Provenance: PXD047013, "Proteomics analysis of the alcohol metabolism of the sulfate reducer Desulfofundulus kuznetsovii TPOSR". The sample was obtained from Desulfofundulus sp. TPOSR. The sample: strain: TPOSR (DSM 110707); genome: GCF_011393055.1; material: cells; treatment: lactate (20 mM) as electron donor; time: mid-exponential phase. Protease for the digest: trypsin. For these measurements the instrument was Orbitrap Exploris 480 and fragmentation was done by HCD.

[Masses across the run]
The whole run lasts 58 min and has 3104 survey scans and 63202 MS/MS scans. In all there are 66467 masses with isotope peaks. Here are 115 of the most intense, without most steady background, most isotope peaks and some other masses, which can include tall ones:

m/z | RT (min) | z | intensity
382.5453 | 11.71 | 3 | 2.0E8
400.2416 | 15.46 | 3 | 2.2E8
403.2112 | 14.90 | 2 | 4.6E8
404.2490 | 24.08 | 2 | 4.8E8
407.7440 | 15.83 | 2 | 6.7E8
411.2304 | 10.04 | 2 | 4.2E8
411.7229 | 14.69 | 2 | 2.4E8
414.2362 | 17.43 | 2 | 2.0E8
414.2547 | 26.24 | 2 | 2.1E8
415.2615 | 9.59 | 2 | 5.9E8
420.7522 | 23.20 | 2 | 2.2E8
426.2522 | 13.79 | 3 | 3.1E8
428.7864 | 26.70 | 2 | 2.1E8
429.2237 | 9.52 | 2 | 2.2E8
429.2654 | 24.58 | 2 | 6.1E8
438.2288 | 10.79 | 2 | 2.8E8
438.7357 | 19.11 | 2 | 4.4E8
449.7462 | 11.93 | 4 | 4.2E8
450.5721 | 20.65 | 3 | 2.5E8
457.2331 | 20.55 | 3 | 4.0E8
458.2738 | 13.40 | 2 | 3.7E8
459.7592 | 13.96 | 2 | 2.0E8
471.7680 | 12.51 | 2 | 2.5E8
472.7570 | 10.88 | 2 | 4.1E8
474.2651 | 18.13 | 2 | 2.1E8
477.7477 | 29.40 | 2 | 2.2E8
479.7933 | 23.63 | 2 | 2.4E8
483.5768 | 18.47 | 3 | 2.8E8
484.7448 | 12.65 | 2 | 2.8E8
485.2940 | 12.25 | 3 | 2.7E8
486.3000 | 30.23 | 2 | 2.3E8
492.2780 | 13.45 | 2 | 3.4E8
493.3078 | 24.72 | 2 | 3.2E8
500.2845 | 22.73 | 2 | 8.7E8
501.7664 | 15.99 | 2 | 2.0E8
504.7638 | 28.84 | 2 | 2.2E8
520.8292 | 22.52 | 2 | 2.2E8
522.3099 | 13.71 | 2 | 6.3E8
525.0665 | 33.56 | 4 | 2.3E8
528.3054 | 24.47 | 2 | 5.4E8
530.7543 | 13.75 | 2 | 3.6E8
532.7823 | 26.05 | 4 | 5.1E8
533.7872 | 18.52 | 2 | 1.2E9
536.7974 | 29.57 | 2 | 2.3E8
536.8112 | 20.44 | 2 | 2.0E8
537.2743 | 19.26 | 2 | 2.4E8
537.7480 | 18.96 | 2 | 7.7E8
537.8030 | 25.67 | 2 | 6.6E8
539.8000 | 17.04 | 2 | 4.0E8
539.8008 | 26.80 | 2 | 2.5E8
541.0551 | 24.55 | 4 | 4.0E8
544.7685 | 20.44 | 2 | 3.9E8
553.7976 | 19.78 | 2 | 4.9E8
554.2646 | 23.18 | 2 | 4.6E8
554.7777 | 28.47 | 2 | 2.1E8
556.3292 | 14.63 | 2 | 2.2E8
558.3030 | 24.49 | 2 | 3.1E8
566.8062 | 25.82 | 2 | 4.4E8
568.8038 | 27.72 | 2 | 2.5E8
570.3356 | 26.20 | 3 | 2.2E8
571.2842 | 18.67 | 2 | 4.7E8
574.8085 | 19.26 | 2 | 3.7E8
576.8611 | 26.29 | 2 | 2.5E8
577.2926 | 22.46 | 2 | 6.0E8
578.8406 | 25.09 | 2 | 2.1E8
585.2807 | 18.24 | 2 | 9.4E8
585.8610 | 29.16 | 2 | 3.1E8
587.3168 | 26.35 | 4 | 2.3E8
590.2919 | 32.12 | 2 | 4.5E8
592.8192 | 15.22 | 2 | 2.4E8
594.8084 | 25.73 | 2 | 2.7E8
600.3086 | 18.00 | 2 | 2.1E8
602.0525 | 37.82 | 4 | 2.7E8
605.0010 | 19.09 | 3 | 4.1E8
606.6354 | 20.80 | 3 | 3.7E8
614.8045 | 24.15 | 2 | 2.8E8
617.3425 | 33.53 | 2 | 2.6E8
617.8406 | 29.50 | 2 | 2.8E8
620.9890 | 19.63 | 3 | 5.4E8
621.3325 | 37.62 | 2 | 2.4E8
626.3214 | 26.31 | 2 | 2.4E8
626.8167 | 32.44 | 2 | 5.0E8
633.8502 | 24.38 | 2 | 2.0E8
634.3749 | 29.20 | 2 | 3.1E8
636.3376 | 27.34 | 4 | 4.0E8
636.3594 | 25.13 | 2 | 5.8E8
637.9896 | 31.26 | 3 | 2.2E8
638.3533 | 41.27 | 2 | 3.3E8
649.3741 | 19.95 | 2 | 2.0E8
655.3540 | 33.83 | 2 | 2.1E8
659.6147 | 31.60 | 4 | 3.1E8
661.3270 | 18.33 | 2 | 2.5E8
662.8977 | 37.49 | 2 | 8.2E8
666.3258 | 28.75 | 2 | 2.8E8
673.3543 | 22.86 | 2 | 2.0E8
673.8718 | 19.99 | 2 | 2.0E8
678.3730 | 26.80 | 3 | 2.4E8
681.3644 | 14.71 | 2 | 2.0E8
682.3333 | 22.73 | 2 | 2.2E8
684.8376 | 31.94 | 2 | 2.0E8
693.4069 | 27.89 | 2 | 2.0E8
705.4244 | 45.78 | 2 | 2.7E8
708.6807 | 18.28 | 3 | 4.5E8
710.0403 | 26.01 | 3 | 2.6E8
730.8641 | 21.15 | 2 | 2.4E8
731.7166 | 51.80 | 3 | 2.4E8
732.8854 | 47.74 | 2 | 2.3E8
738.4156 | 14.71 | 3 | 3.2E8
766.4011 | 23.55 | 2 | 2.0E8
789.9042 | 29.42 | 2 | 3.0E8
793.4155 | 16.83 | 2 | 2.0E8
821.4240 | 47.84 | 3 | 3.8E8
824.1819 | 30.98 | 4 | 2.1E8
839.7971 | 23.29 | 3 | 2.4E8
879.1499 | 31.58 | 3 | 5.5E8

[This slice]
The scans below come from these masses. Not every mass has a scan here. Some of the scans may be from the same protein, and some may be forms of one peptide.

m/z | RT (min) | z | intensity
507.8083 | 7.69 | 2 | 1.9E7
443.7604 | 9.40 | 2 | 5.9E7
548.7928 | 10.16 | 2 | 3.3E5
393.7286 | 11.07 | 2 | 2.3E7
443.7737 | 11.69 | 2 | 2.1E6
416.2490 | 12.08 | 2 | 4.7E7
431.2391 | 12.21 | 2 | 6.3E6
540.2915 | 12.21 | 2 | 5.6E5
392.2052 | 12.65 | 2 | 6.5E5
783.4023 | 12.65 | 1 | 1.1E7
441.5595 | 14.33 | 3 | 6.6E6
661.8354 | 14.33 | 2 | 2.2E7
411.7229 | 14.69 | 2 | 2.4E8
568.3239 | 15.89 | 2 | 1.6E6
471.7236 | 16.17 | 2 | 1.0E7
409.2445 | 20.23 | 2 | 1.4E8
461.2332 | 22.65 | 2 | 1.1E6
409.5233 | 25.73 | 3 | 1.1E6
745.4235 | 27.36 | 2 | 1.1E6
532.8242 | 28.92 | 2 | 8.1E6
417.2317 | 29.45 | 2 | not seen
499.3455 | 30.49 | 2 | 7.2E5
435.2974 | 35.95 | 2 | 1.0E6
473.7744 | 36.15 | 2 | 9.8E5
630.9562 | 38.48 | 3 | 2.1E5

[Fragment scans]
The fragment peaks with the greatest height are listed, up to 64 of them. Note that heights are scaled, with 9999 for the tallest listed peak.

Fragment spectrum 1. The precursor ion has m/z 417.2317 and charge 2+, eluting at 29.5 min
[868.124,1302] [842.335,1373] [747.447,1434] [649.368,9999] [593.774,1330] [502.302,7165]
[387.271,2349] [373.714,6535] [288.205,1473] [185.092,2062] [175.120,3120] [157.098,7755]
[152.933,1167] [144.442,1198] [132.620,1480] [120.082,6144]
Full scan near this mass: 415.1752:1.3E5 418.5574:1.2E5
Peptide: SPFDVLR
ID confidence: 0.99
From: Uncharacterized protein (SAMN02745219_02499, A0A1M6J456, Desulfofundulus thermosubterraneus)
Peak labels: 649.37 y5, 157.10 a2, 502.30 y4, 373.71 y6++, 120.08 imm(F), 175.12 y1, 387.27 y3, 185.09 b2, 288.21 y2

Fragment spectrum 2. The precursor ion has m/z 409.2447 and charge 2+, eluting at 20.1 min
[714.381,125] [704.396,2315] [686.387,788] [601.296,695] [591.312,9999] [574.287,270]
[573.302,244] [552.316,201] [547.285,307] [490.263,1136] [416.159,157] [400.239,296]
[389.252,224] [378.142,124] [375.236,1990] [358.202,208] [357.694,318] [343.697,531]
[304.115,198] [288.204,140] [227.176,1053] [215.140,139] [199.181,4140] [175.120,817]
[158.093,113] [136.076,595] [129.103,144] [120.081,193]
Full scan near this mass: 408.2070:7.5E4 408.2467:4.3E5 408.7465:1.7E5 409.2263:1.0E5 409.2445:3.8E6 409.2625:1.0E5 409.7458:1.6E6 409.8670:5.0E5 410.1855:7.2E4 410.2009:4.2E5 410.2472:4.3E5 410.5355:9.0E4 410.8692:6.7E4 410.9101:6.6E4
Peptide: LLTDSIR
ID confidence: 0.99
From: Probable membrane transporter protein (SAMN02745219_00146, A0A1M6AHI6, Desulfofundulus thermosubterraneus)
Peak labels: 591.31 y5, 199.18 a2, 704.40 y6, 375.24 y3, 490.26 y4, 227.18 b2, 175.12 y1, 686.39 y6-H2O, 343.70 y6-H2O++, 400.24 precursor-H2O++, 574.29 y5-NH3, 573.30 y5-H2O, 304.12 int(TDS), 288.20 y2, 215.14 int(LT), 158.09 y1-NH3

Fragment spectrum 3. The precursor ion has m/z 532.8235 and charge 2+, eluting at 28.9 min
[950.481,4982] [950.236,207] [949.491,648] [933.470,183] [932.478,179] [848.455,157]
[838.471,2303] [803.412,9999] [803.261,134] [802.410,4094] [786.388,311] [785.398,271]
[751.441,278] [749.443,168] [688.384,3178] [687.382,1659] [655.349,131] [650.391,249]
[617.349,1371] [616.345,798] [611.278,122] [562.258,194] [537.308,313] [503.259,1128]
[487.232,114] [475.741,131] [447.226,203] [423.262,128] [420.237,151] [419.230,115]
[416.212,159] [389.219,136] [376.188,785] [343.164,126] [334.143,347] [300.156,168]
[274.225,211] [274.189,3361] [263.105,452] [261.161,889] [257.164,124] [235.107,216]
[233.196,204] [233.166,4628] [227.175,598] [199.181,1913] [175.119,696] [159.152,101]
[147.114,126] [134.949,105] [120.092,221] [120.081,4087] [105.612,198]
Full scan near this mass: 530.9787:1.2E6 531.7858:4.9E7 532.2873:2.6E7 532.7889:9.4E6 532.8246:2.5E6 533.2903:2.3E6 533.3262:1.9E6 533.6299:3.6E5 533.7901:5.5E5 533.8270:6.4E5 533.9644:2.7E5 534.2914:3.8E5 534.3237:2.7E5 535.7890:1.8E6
Peptide: LLSTINYLK
ID confidence: 0.85
From: Probable membrane transporter protein (SAMN02745219_00146, A0A1M6AHI6, Desulfofundulus thermosubterraneus)
Peak labels: 838.47 y7, 199.18 a2, 227.18 b2, 537.31 y4, 751.44 y6, 650.39 y5, 423.26 y3, 147.11 y1

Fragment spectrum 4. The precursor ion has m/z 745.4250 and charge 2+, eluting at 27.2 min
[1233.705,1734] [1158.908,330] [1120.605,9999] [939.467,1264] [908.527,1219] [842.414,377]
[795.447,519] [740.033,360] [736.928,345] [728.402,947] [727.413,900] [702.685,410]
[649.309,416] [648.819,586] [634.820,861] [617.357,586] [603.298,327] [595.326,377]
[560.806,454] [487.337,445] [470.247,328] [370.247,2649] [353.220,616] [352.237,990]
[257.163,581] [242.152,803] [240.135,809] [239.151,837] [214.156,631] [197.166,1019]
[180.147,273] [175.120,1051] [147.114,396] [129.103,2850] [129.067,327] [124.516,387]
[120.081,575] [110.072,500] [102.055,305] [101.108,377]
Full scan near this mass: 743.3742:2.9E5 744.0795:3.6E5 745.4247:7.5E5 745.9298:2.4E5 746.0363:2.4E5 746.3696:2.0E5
Peptide: KQIPDISLGTVYR
ID confidence: 0.99
From: Fur family transcriptional regulator, peroxide stress response regulator (SAMN02745219_02805, A0A1M6K7E9, Desulfofundulus thermosubterraneus)
Peak labels: 1120.61 y10, 370.25 b3, 1233.71 y11, 908.53 y8, 175.12 y1, 352.24 b3-H2O, 239.15 b2-H2O, 240.14 b2-NH3, 242.15 int(QI), 214.16 int(QI-CO), 353.22 b3-NH3, 617.36 y11++, 257.16 b2, 795.45 y7, 560.81 y10++, 101.11 a1, 595.33 y5

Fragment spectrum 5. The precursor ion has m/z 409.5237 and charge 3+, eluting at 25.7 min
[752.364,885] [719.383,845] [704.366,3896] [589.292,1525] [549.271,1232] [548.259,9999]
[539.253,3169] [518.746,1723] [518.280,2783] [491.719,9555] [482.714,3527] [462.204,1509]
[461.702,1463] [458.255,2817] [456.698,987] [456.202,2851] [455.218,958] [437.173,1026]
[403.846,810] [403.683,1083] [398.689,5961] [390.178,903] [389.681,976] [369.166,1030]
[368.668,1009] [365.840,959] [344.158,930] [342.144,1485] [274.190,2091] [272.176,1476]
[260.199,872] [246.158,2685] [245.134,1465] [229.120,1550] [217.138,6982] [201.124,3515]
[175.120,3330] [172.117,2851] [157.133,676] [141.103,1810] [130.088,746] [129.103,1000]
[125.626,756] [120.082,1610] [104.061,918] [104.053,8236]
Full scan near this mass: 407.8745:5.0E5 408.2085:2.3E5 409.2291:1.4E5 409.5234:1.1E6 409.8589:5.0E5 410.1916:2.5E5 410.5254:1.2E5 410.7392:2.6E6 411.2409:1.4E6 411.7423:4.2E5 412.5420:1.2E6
Peptide: MLADLAVNDAR plus a calcium ion in place of two protons (+37.947 Da), site not determined
ID confidence: 0.90
From: Large ribosomal subunit protein bL20 (rplT, A0A1M6F744, Desulfofundulus thermosubterraneus)
Peak labels: 548.26 y10++, 491.72 y9++, 104.05 imm(M), 217.14 a2, 398.69 y7++, 482.71 y9-H2O++, 201.12 int(DL-CO), 175.12 y1, 539.25 y10-H2O++, 456.20 y8++, 246.16 y2, 229.12 int(DL), 342.14 y6++, 245.13 b2, 389.68 y7-H2O++, 390.18 y7-NH3++, 403.85 precursor-NH3+++

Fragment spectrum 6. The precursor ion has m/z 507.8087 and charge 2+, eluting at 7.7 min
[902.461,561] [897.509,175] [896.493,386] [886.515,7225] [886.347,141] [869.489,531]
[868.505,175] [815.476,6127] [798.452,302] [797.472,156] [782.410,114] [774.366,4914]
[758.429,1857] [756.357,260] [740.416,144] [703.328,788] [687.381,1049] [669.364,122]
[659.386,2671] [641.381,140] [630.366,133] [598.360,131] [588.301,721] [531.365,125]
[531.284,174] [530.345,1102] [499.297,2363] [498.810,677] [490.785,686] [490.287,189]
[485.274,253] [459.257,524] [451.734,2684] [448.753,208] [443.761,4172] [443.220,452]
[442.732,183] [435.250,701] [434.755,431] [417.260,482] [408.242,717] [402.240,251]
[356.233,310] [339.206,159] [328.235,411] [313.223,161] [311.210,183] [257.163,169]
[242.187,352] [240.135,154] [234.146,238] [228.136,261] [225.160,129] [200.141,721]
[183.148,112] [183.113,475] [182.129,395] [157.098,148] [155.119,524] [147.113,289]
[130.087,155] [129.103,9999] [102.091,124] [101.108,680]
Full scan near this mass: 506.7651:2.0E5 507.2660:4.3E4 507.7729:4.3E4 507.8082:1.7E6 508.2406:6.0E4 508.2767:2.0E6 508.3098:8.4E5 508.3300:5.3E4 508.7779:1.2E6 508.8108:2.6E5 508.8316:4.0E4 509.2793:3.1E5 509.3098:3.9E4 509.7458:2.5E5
Peptide: KAGVEINRK
ID confidence: 0.99
From: Large ribosomal subunit protein bL20 (rplT, A0A1M6F744, Desulfofundulus thermosubterraneus)
Peak labels: 129.10 y1-H2O, 886.52 y8, 815.48 y7, 443.76 y8++, 659.39 y5, 499.30 precursor-NH3++, 530.35 y4, 200.14 b2, 408.24 y7++, 435.25 y8-NH3++, 101.11 a1, 869.49 y8-NH3, 417.26 y3, 183.11 b2-NH3, 434.76 b8++, 328.24 a4, 182.13 b2-H2O, 356.23 b4, 798.45 y7-NH3, 147.11 y1, 228.14 int(IN), 485.27 b5, 868.51 b8, 257.16 b3, 339.21 b4-NH3, 797.47 y7-H2O, 130.09 y1-NH3, 240.14 b3-NH3, 157.10 int(GV), 641.38 y5-H2O, 598.36 b6
Probable co-eluting peptide: IKADEGPASK/2 at m/z 508.28, with 234.15 y2, 242.19 b2, 313.22 b3, 402.24 y4, 459.26 y5, 588.30 y6, 703.33 y7, 774.37 y8, 782.41 b8, 902.46 y9

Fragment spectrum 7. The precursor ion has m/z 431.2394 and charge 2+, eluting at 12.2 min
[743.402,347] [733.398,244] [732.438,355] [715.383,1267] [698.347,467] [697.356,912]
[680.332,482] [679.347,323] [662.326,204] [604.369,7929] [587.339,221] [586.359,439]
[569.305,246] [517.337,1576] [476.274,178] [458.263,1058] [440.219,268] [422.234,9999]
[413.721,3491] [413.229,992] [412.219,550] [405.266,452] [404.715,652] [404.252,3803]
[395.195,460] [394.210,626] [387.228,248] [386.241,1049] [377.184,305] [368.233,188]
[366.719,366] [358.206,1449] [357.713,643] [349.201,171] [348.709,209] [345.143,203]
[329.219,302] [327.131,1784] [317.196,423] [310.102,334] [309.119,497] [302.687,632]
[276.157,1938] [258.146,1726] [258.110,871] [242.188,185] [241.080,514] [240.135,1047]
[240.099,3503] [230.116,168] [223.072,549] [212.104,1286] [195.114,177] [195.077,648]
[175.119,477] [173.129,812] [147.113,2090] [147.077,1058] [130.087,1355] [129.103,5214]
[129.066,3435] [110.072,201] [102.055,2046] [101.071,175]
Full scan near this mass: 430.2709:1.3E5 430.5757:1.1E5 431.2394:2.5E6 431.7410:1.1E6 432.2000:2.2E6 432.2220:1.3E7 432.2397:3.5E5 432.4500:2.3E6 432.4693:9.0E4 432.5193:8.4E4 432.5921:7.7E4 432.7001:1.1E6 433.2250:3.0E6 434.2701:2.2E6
Peptide: EQSIKEK
ID confidence: 0.99
From: Probable membrane transporter protein (SAMN02745219_00146, A0A1M6AHI6, Desulfofundulus thermosubterraneus)
Peak labels: 422.23 precursor-H2O++, 604.37 y5, 129.10 y1-H2O, 404.25 y3, 240.10 b2-H2O, 147.11 y1, 102.06 a1, 276.16 y2, 327.13 b3-H2O, 258.15 y2-H2O, 517.34 y4, 358.21 y6-NH3++, 130.09 y1-NH3, 458.26 int(SIKE), 386.24 y3-H2O, 697.36 b6-H2O, 258.11 b2, 357.71 y6-H2O++, 302.69 y5++, 586.36 y5-H2O, 366.72 y6++, 329.22 int(SIK), 440.22 b4-H2O, 387.23 y3-NH3, 587.34 y5-NH3, 345.14 b3, 242.19 int(IK), 101.07 imm(Q), 230.12 a2

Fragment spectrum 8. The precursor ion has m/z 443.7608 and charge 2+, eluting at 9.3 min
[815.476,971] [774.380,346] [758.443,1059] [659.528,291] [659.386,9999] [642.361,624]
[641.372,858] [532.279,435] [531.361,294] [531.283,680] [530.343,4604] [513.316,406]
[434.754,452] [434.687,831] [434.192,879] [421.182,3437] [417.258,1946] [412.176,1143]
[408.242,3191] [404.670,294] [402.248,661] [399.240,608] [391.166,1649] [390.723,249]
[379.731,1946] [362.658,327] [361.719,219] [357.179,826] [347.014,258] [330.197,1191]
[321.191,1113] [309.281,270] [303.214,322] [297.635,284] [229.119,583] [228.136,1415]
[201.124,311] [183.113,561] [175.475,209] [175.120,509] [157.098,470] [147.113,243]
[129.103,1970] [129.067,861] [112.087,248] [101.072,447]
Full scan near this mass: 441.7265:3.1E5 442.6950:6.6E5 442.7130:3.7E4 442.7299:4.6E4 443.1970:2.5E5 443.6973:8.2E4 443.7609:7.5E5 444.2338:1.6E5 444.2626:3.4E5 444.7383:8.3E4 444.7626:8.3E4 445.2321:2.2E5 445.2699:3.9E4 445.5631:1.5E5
Against scan 6, this peptide measures about 128.10 Da lighter. Shared peaks include scan 6's y1, y3, y4, y5, y7 and y7++. Shifted by that mass: scan 6's b3 to 129.07 (b2 here), b4 to 228.14 (b3 here), b5 to 357.18 (b4 here).
Peptide: AGVEINRK
ID confidence: 0.99
From: Large ribosomal subunit protein bL20 (rplT, A0A1M6F744, Desulfofundulus thermosubterraneus)
Peak labels: 659.39 y5, 530.34 y4, 408.24 y7++, 129.10 y1-H2O, 379.73 y6++, 417.26 y3, 228.14 b3, 330.20 y5++, 321.19 y5-H2O++, 815.48 y7, 129.07 b2, 641.37 y5-H2O, 357.18 b4, 642.36 y5-NH3, 399.24 y7-H2O++, 229.12 int(VE), 157.10 int(GV), 434.75 precursor-H2O++, 101.07 a2, 513.32 y4-NH3, 303.21 y2, 201.12 int(VE-CO), 112.09 imm(R-NH3), 147.11 y1

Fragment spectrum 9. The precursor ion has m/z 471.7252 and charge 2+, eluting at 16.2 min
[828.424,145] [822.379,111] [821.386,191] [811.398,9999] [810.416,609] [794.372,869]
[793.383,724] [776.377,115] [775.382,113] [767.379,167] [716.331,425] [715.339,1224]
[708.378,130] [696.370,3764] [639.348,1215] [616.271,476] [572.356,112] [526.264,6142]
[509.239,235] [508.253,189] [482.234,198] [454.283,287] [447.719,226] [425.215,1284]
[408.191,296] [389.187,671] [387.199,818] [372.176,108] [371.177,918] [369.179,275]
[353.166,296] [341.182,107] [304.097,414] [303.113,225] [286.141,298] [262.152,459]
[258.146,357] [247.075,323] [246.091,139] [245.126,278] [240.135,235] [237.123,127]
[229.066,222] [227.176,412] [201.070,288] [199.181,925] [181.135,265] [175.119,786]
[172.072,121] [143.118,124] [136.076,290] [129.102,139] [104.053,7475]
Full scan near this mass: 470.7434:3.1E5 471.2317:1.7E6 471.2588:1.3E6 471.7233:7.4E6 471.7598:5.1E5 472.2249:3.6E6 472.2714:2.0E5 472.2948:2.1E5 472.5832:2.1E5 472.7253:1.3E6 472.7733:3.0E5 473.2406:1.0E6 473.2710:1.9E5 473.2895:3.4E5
Peptide: MN[Deamidated]GITYSR
ID confidence: 0.99
From: Large ribosomal subunit protein bL20 (rplT, A0A1M6F744, Desulfofundulus thermosubterraneus)
Peak labels: 811.40 y7, 104.05 imm(M), 526.26 y4, 696.37 y6, 425.22 y3, 639.35 y5, 794.37 y7-NH3, 175.12 y1, 793.38 y7-H2O, 262.15 y2, 304.10 b3, 247.08 b2, 286.14 int(N[Deamidated]GI), 408.19 y3-NH3, 136.08 imm(Y), 245.13 y2-NH3, 509.24 y4-NH3, 229.07 b2-H2O, 508.25 y4-H2O

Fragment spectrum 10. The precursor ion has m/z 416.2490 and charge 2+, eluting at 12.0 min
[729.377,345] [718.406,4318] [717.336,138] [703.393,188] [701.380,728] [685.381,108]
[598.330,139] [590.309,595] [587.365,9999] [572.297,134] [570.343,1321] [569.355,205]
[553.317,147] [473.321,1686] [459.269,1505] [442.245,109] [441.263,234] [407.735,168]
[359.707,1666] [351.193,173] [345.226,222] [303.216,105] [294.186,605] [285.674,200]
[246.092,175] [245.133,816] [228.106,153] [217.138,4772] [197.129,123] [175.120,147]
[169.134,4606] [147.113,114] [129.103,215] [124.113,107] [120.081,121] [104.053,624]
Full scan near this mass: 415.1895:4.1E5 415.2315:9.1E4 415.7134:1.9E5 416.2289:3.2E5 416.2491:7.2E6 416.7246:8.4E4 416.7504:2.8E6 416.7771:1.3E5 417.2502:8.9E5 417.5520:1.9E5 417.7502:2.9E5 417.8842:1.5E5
Peptide: LMNGLRK
ID confidence: 0.98
From: Large ribosomal subunit protein bL20 (rplT, A0A1M6F744, Desulfofundulus thermosubterraneus)
Peak labels: 587.37 y5, 217.14 a2, 718.41 y6, 473.32 y4, 359.71 y6++, 570.34 y5-NH3, 245.13 b2, 701.38 y6-NH3, 104.05 imm(M), 294.19 y5++, 129.10 y1-H2O, 285.67 y5-NH3++, 246.09 int(MN), 351.19 y6-NH3++, 407.74 precursor-NH3++, 147.11 y1, 685.38 b6, 303.22 y2

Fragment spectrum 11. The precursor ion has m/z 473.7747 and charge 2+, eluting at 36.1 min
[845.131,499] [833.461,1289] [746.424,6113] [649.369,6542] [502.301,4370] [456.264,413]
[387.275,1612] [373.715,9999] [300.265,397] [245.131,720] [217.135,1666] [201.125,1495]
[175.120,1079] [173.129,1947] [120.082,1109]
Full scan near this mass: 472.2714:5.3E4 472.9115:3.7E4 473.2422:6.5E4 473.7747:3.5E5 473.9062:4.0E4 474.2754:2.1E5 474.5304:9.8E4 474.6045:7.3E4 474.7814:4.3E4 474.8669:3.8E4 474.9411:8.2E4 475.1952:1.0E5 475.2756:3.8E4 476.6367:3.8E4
Against scan 1, this peptide measures about 113.09 Da heavier. Recurring here: scan 1's y1, y3, y4, y5 and y6++.
Peptide: LSPFDVLR
ID confidence: 0.99
From: Uncharacterized protein (SAMN02745219_02499, A0A1M6J456, Desulfofundulus thermosubterraneus)
Peak labels: 373.72 y6++, 649.37 y5, 746.42 y6, 502.30 y4, 173.13 a2, 217.14 int(PF-CO), 387.28 y3, 201.13 b2, 833.46 y7, 120.08 imm(F), 175.12 y1, 245.13 int(PF)

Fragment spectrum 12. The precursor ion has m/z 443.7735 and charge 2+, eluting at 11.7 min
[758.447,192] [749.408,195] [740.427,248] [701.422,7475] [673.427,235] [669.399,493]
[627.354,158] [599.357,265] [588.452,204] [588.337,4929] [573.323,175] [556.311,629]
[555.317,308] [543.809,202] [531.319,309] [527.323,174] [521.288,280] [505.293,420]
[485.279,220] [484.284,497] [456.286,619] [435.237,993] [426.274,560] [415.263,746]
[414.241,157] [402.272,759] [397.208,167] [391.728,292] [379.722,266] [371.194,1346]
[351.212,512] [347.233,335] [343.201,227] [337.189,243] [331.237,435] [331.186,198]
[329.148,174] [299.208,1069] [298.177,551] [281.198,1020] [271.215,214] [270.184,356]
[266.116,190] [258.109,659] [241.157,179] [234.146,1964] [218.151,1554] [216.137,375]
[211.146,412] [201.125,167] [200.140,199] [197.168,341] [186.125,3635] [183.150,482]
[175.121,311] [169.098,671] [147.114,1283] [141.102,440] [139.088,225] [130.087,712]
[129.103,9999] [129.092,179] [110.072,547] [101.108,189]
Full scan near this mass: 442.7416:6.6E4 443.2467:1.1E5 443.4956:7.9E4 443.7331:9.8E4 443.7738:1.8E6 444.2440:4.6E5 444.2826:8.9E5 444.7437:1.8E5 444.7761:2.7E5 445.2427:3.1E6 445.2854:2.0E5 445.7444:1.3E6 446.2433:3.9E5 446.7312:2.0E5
Peptide: GKLGEAIAK
ID confidence: 0.99
From: Probable membrane transporter protein (SAMN02745219_00146, A0A1M6AHI6, Desulfofundulus thermosubterraneus)
Peak labels: 129.10 y1-H2O, 701.42 y7, 588.34 y6, 186.13 b2, 218.15 y2, 371.19 int(LGEA), 147.11 y1, 299.21 b3, 281.20 b3-H2O, 402.27 y4, 415.26 y8++, 130.09 y1-NH3, 169.10 b2-NH3, 258.11 int(GEA), 556.31 b6, 351.21 y7++, 669.40 b7, 331.24 y3, 531.32 y5, 740.43 b8, 485.28 b5, 271.22 a3, 200.14 y2-H2O, 101.11 imm(K), 201.13 y2-NH3

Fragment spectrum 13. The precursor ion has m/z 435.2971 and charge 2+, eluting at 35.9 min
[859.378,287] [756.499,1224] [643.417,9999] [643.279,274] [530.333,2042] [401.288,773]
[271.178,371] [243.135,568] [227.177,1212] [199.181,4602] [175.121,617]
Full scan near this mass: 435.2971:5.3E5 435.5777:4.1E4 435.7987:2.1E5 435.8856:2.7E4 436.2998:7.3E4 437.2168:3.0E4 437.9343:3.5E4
Peptide: LILEILR
ID confidence: 0.60
Alternative assignments: LILEIIR [0.30]
From: Fur family transcriptional regulator, peroxide stress response regulator (SAMN02745219_02805, A0A1M6K7E9, Desulfofundulus thermosubterraneus)
Peak labels (best match): 643.42 y5, 199.18 a2, 530.33 y4, 756.50 y6, 227.18 b2, 401.29 y3, 175.12 y1, 243.14 int(LE), 271.18 y2-NH3

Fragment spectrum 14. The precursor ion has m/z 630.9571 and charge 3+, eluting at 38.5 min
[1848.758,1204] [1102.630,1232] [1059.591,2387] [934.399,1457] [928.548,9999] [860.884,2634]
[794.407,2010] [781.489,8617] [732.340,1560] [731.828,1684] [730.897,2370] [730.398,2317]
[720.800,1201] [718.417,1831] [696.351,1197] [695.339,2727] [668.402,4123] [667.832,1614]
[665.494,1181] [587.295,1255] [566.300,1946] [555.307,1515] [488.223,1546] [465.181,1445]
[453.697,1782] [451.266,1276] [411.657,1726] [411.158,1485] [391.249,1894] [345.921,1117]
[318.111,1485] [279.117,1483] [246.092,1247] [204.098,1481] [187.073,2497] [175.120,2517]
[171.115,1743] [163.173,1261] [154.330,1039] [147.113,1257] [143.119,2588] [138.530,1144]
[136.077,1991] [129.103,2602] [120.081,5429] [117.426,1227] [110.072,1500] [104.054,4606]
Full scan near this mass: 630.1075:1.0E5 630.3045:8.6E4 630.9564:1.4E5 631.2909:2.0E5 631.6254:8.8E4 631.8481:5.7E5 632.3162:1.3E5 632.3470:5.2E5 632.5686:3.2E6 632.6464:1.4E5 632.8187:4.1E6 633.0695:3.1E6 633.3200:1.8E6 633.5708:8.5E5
Peptide: GLEEPQELYVEDYLR and a calcium ion in place of two protons (+37.947 Da), position not fixed by the fragments
ID confidence: 0.90
From: Uncharacterized protein (SAMN02745219_02499, A0A1M6J456, Desulfofundulus thermosubterraneus)
Peak labels: 695.34 y5, 860.88 y13++, 143.12 a2, 175.12 y1, 794.41 y6, 136.08 imm(Y), 566.30 y4, 171.12 b2, 731.83 y11++, 934.40 b8, 451.27 y3

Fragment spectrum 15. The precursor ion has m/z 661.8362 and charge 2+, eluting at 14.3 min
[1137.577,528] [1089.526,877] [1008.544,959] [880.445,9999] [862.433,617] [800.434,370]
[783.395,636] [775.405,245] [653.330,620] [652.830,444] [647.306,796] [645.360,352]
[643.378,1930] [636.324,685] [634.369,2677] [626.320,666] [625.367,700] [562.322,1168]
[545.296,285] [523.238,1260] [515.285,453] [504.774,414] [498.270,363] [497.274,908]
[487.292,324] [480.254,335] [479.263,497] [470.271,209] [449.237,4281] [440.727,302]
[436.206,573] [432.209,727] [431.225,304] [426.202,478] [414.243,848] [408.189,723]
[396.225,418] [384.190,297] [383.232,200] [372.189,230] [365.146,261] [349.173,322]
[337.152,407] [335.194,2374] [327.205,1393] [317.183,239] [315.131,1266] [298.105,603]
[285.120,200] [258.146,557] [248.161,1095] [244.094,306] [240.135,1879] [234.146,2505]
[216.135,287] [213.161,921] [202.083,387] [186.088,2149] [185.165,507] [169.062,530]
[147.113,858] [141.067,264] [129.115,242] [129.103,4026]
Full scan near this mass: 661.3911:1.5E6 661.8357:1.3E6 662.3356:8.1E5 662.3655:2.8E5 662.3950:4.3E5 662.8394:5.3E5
Peptide: ANEKPFLSSDSK
ID confidence: 0.99
From: Uncharacterized protein (SAMN02745219_02499, A0A1M6J456, Desulfofundulus thermosubterraneus)
Peak labels: 880.45 y8, 129.10 y1-H2O, 234.15 y2, 186.09 b2, 240.14 int(EK-H2O), 315.13 b3, 523.24 y5, 1008.54 y9, 1089.53 b10, 147.11 y1, 647.31 int(PFLSSD), 432.21 y8-NH3++, 636.32 y6, 626.32 y11++, 783.40 y7, 653.33 precursor-H2O++ isotope, 862.43 y8-H2O, 298.11 b3-NH3, 436.21 y4, 258.15 int(EK), 169.06 b2-NH3, 1137.58 y10, 426.20 b4-NH3, 652.83 precursor-H2O++, 504.77 y9++, 800.43 b7, 349.17 y3, 244.09 int(NE), 440.73 y8++, 216.14 y2-H2O, 372.19 int(NEK)

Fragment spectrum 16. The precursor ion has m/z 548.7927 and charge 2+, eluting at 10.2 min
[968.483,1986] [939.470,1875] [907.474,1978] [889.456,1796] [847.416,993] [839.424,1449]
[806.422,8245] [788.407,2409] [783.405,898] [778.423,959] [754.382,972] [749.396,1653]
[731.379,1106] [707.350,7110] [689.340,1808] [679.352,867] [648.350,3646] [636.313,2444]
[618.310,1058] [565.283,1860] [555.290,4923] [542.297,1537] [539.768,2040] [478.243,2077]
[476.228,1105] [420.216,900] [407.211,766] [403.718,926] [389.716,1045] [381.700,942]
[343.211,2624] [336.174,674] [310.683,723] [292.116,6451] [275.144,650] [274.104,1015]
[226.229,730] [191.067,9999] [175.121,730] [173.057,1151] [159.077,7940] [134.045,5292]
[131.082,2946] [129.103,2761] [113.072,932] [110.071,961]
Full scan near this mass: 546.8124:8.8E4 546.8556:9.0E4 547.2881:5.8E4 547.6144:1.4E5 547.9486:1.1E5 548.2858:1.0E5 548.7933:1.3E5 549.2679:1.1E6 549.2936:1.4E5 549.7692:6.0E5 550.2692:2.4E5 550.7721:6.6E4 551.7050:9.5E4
Peptide: KGQIDPDAPR
ID confidence: 0.80
From: Probable membrane transporter protein (SAMN02745219_00146, A0A1M6AHI6, Desulfofundulus thermosubterraneus), if the peptide is right
Peak labels: 555.29 y5, 343.21 y3, 968.48 y9, 542.30 b5, 476.23 y9-NH3++, 754.38 b7, 783.41 y7, 175.12 y1

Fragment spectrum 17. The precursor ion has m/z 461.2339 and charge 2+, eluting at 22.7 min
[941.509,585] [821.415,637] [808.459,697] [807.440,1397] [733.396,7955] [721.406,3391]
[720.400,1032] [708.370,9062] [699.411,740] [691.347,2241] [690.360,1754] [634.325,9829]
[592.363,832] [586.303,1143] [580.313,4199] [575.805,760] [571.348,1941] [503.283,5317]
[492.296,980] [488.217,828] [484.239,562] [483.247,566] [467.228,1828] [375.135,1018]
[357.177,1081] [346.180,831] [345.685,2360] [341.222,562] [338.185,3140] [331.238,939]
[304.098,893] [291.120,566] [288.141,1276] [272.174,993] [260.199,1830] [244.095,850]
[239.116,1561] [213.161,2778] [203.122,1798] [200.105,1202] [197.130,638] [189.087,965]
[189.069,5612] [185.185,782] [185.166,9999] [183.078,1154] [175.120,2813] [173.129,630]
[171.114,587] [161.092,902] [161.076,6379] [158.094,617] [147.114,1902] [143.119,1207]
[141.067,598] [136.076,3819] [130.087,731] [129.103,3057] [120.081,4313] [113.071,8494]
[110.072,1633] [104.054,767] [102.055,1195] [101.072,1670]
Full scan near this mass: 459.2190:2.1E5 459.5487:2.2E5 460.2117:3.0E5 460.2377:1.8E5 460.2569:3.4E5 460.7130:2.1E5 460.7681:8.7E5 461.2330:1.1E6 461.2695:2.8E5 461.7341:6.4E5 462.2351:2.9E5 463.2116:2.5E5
Peptide: GMVMGDALK
ID confidence: 0.99
From: Uncharacterized protein (SAMN02745219_02499, A0A1M6J456, Desulfofundulus thermosubterraneus)
Peak labels: 634.33 y6, 733.40 y7, 161.08 a2, 189.07 b2, 503.28 y5, 129.10 y1-H2O, 147.11 y1, 260.20 y2, 288.14 b3, 357.18 int(GDAL), 375.14 int(MGDA), 331.24 y3, 304.10 int(MGD), 244.10 int(GDA), 104.05 imm(M), 130.09 y1-NH3

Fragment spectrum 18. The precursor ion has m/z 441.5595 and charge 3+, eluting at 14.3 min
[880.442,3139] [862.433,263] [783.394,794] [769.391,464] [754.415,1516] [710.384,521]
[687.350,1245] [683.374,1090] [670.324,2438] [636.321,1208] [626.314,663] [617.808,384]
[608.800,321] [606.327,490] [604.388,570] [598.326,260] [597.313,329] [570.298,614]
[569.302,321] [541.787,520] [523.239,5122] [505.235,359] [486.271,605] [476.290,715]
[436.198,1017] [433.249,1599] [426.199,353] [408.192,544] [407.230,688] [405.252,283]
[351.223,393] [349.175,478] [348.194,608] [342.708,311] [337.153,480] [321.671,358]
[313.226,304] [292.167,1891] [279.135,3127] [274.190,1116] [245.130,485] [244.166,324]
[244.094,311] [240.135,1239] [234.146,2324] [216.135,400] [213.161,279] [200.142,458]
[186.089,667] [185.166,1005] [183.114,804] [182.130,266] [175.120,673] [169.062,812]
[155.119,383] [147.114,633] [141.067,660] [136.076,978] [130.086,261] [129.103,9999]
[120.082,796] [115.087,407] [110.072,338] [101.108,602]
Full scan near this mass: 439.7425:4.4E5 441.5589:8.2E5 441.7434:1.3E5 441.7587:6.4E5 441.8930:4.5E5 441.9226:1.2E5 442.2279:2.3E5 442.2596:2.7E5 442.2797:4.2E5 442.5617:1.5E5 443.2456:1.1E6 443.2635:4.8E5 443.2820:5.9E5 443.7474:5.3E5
The same neutral mass as scan 15, in a different charge state and at about the same time. The peaks in common include that scan's y2, y3, y4, y5, y6, y7, y8 and y11++.
Peptide: ANEKPFLSSDSK
ID confidence: 0.99
From: Uncharacterized protein (SAMN02745219_02499, A0A1M6J456, Desulfofundulus thermosubterraneus)
Peak labels: 129.10 y1-H2O, 523.24 y5, 880.44 y8, 670.32 b6-NH3, 234.15 y2, 687.35 b6, 636.32 y6, 436.20 y4, 169.06 b2-NH3, 120.08 imm(F), 783.39 y7, 186.09 b2, 626.31 y11++, 147.11 y1, 348.19 int(FLS), 101.11 imm(K), 349.18 y3, 216.14 y2-H2O, 617.81 y11-NH3++, 505.24 y5-H2O, 426.20 b4-NH3, 569.30 y10++, 862.43 y8-H2O, 130.09 y1-NH3

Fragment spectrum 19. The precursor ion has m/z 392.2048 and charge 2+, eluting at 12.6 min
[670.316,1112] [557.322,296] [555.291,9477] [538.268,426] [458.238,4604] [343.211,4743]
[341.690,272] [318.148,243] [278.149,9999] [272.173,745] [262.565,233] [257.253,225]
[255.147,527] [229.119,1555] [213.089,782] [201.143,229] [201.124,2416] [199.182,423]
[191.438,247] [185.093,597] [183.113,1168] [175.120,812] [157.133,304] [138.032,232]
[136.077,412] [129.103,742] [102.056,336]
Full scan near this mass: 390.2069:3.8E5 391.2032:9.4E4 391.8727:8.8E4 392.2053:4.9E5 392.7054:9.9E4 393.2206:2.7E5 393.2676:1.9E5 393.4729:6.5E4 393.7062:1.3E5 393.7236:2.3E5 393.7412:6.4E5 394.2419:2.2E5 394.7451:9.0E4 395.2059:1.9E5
Peptide: IDPDAPR
ID confidence: 0.99
From: Probable membrane transporter protein (SAMN02745219_00146, A0A1M6AHI6, Desulfofundulus thermosubterraneus)
Peak labels: 278.15 y5++, 555.29 y5, 343.21 y3, 458.24 y4, 201.12 a2, 229.12 b2, 670.32 y6, 175.12 y1, 213.09 int(DP), 272.17 y2, 185.09 int(DP-CO), 255.15 y2-NH3, 538.27 y5-NH3

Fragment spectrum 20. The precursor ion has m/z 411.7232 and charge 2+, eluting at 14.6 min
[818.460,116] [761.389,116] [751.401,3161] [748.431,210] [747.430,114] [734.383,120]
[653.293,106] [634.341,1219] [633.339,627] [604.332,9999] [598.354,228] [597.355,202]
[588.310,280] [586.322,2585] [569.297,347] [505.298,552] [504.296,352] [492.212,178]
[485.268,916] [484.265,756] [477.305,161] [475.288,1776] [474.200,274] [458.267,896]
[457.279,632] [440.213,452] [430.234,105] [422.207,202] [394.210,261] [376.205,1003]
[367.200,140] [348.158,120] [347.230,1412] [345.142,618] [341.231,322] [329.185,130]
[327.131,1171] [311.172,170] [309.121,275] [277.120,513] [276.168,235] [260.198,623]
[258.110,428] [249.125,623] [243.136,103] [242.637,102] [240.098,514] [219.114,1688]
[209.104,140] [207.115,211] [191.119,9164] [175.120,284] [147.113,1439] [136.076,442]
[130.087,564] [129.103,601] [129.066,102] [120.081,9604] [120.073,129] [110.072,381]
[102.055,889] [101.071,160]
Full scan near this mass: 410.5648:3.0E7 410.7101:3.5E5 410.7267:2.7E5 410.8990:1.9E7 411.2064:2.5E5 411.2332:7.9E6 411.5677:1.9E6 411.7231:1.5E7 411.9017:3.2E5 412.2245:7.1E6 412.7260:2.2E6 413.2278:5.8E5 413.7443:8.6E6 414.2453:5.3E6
Peptide: AFEQSIK
ID confidence: 0.99
From: Probable membrane transporter protein (SAMN02745219_00146, A0A1M6AHI6, Desulfofundulus thermosubterraneus)
Peak labels: 604.33 y5, 120.08 imm(F), 191.12 a2, 751.40 y6, 586.32 y5-H2O, 475.29 y4, 219.11 b2, 147.11 y1, 347.23 y3, 327.13 int(EQS-H2O), 376.21 y6++, 458.27 y4-NH3, 102.06 imm(E), 457.28 y4-H2O, 249.13 int(FE-CO), 260.20 y2, 345.14 int(EQS), 129.10 y1-H2O, 130.09 y1-NH3, 240.10 int(EQ-H2O), 277.12 int(FE), 258.11 int(EQ), 492.21 int(FEQS), 311.17 int(QSI-H2O), 101.07 imm(Q), 367.20 y6-H2O++, 329.19 int(QSI), 348.16 b3
Probable co-eluting peptide: RLAYEIAHTR/3 at m/z 410.56, with 175.12 y1, 276.17 y2, 341.23 b3, 484.27 y4, 504.30 b4, 633.34 b5

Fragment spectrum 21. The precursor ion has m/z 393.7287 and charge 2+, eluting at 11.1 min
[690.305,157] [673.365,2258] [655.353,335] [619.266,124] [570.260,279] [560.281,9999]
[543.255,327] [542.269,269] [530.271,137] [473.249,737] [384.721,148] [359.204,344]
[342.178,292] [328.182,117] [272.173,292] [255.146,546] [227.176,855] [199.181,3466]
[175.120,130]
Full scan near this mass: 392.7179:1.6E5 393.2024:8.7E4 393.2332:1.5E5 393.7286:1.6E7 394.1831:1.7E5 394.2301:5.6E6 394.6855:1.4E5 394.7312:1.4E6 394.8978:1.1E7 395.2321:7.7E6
Peptide: LLSNSPR
ID confidence: 0.99
From: Uncharacterized protein (SAMN02745219_02499, A0A1M6J456, Desulfofundulus thermosubterraneus)
Peak labels: 560.28 y5, 199.18 a2, 673.37 y6, 227.18 b2, 473.25 y4, 255.15 y2-NH3, 359.20 y3, 655.35 y6-H2O, 543.26 y5-NH3, 272.17 y2, 342.18 y3-NH3, 542.27 y5-H2O, 384.72 precursor-H2O++, 175.12 y1, 328.18 y6-H2O++

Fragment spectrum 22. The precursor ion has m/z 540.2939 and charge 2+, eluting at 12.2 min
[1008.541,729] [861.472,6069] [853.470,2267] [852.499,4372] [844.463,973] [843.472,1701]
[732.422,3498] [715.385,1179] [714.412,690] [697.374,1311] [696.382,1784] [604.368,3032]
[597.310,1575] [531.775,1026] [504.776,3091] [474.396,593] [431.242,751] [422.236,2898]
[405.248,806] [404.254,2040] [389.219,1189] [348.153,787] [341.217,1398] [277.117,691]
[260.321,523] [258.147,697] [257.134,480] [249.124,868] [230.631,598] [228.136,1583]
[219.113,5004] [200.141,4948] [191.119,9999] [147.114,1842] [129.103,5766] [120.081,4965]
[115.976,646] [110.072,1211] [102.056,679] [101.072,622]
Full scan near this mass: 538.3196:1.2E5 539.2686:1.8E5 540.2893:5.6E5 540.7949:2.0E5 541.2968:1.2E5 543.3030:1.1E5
Compared with scan 7, this peptide measures about 218.11 Da heavier. The two peak together, so the shorter may have broken off the longer in the ion source. Recurring here: scan 7's y1, y3 and y5.
Peptide: AFEQSIKEK
ID confidence: 0.99
From: Probable membrane transporter protein (SAMN02745219_00146, A0A1M6AHI6, Desulfofundulus thermosubterraneus)
Peak labels: 191.12 a2, 861.47 y7, 129.10 y1-H2O, 219.11 b2, 120.08 imm(F), 732.42 y6, 504.78 y8++, 604.37 y5, 422.24 y7-H2O++, 404.25 y3, 147.11 y1, 843.47 y7-H2O, 531.78 precursor-NH3++, 249.12 int(FE-CO), 348.15 b3, 431.24 y7++, 1008.54 y8, 258.15 y2-H2O, 277.12 int(FE), 714.41 y6-H2O, 102.06 imm(E), 101.07 imm(Q)

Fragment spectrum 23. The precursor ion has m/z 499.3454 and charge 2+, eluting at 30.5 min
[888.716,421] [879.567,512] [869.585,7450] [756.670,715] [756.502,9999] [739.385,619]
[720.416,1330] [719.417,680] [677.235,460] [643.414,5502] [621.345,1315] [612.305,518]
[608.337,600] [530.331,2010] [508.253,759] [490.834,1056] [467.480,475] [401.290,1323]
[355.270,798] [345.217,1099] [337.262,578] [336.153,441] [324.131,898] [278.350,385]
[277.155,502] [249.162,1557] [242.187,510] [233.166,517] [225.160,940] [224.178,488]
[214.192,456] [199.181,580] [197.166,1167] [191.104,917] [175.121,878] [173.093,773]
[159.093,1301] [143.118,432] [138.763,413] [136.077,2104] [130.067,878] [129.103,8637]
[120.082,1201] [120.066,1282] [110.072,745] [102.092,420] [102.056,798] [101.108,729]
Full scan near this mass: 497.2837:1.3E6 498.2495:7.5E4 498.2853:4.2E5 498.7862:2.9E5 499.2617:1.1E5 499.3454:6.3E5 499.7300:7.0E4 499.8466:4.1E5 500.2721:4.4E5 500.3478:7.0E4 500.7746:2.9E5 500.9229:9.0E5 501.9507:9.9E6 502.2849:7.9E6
Peptide: KLILEILR
ID confidence: 0.99
From: Fur family transcriptional regulator, peroxide stress response regulator (SAMN02745219_02805, A0A1M6K7E9, Desulfofundulus thermosubterraneus)
Peak labels: 756.50 y6, 869.59 y7, 643.41 y5, 530.33 y4, 401.29 y3, 490.83 precursor-NH3++, 225.16 b2-NH3, 175.12 y1, 102.06 imm(E), 355.27 b3, 101.11 a1, 337.26 b3-H2O, 242.19 b2, 224.18 b2-H2O, 214.19 a2

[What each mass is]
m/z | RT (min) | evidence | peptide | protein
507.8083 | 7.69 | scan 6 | KAGVEINRK | rplT
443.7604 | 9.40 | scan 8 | AGVEINRK | rplT
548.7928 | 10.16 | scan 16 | KGQIDPDAPR (uncertain) | Probable membrane transporter protein (A0A1M6AHI6), if the peptide is right
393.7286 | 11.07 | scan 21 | LLSNSPR | Uncharacterized protein (A0A1M6J456)
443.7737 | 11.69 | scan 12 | GKLGEAIAK | Probable membrane transporter protein (A0A1M6AHI6)
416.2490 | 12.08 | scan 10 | LMNGLRK | rplT
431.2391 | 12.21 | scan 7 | EQSIKEK | Probable membrane transporter protein (A0A1M6AHI6)
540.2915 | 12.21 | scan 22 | AFEQSIKEK | Probable membrane transporter protein (A0A1M6AHI6)
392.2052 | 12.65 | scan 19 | IDPDAPR | Probable membrane transporter protein (A0A1M6AHI6)
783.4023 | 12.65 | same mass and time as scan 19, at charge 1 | IDPDAPR | Probable membrane transporter protein (A0A1M6AHI6)
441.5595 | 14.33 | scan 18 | ANEKPFLSSDSK | Uncharacterized protein (A0A1M6J456)
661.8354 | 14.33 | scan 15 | ANEKPFLSSDSK | Uncharacterized protein (A0A1M6J456)
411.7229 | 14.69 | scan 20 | AFEQSIK | Probable membrane transporter protein (A0A1M6AHI6)
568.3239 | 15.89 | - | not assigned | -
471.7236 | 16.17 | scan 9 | MN[Deamidated]GITYSR | rplT
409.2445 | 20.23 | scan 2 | LLTDSIR | Probable membrane transporter protein (A0A1M6AHI6)
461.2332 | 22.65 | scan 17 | GMVMGDALK | Uncharacterized protein (A0A1M6J456)
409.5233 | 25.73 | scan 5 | MLADLAVNDAR plus a calcium ion in place of two protons (+37.947 Da), site not determined | rplT
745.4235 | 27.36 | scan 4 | KQIPDISLGTVYR | Fur family transcriptional regulator, peroxide stress response regulator (A0A1M6K7E9)
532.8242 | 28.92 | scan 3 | LLSTINYLK | Probable membrane transporter protein (A0A1M6AHI6)
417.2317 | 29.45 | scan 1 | SPFDVLR | Uncharacterized protein (A0A1M6J456)
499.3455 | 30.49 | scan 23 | KLILEILR | Fur family transcriptional regulator, peroxide stress response regulator (A0A1M6K7E9)
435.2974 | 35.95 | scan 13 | LILEILR (I or L uncertain) | Fur family transcriptional regulator, peroxide stress response regulator (A0A1M6K7E9)
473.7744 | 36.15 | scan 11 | LSPFDVLR | Uncharacterized protein (A0A1M6J456)
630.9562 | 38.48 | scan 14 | GLEEPQELYVEDYLR and a calcium ion in place of two protons (+37.947 Da), position not fixed by the fragments | Uncharacterized protein (A0A1M6J456)

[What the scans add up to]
- Scans 1, 11, 14, 15, 17, 18 and 21: 6 peptides of Uncharacterized protein (SAMN02745219_02499, A0A1M6J456, Desulfofundulus thermosubterraneus). These scans cover residues 2-13, 36-43, 128-142, 158-164 and 230-238 of its 256 residues.
- Scans 2, 3, 7, 12, 19, 20 and 22: 7 peptides of Probable membrane transporter protein (SAMN02745219_00146, A0A1M6AHI6, Desulfofundulus thermosubterraneus). These scans cover residues 51-59, 69-75, 140-146, 158-166 and 238-246 of its 403 residues. Scan 16 may belong here too.
- Scans 4, 13 and 23: 3 peptides of Fur family transcriptional regulator, peroxide stress response regulator (SAMN02745219_02805, A0A1M6K7E9, Desulfofundulus thermosubterraneus). These scans cover residues 12-19 and 36-48 of its 129 residues.
- Scans 5, 6, 8, 9 and 10: 5 peptides of Large ribosomal subunit protein bL20 (rplT, A0A1M6F744, Desulfofundulus thermosubterraneus). These scans cover residues 71-104 of its 119 residues.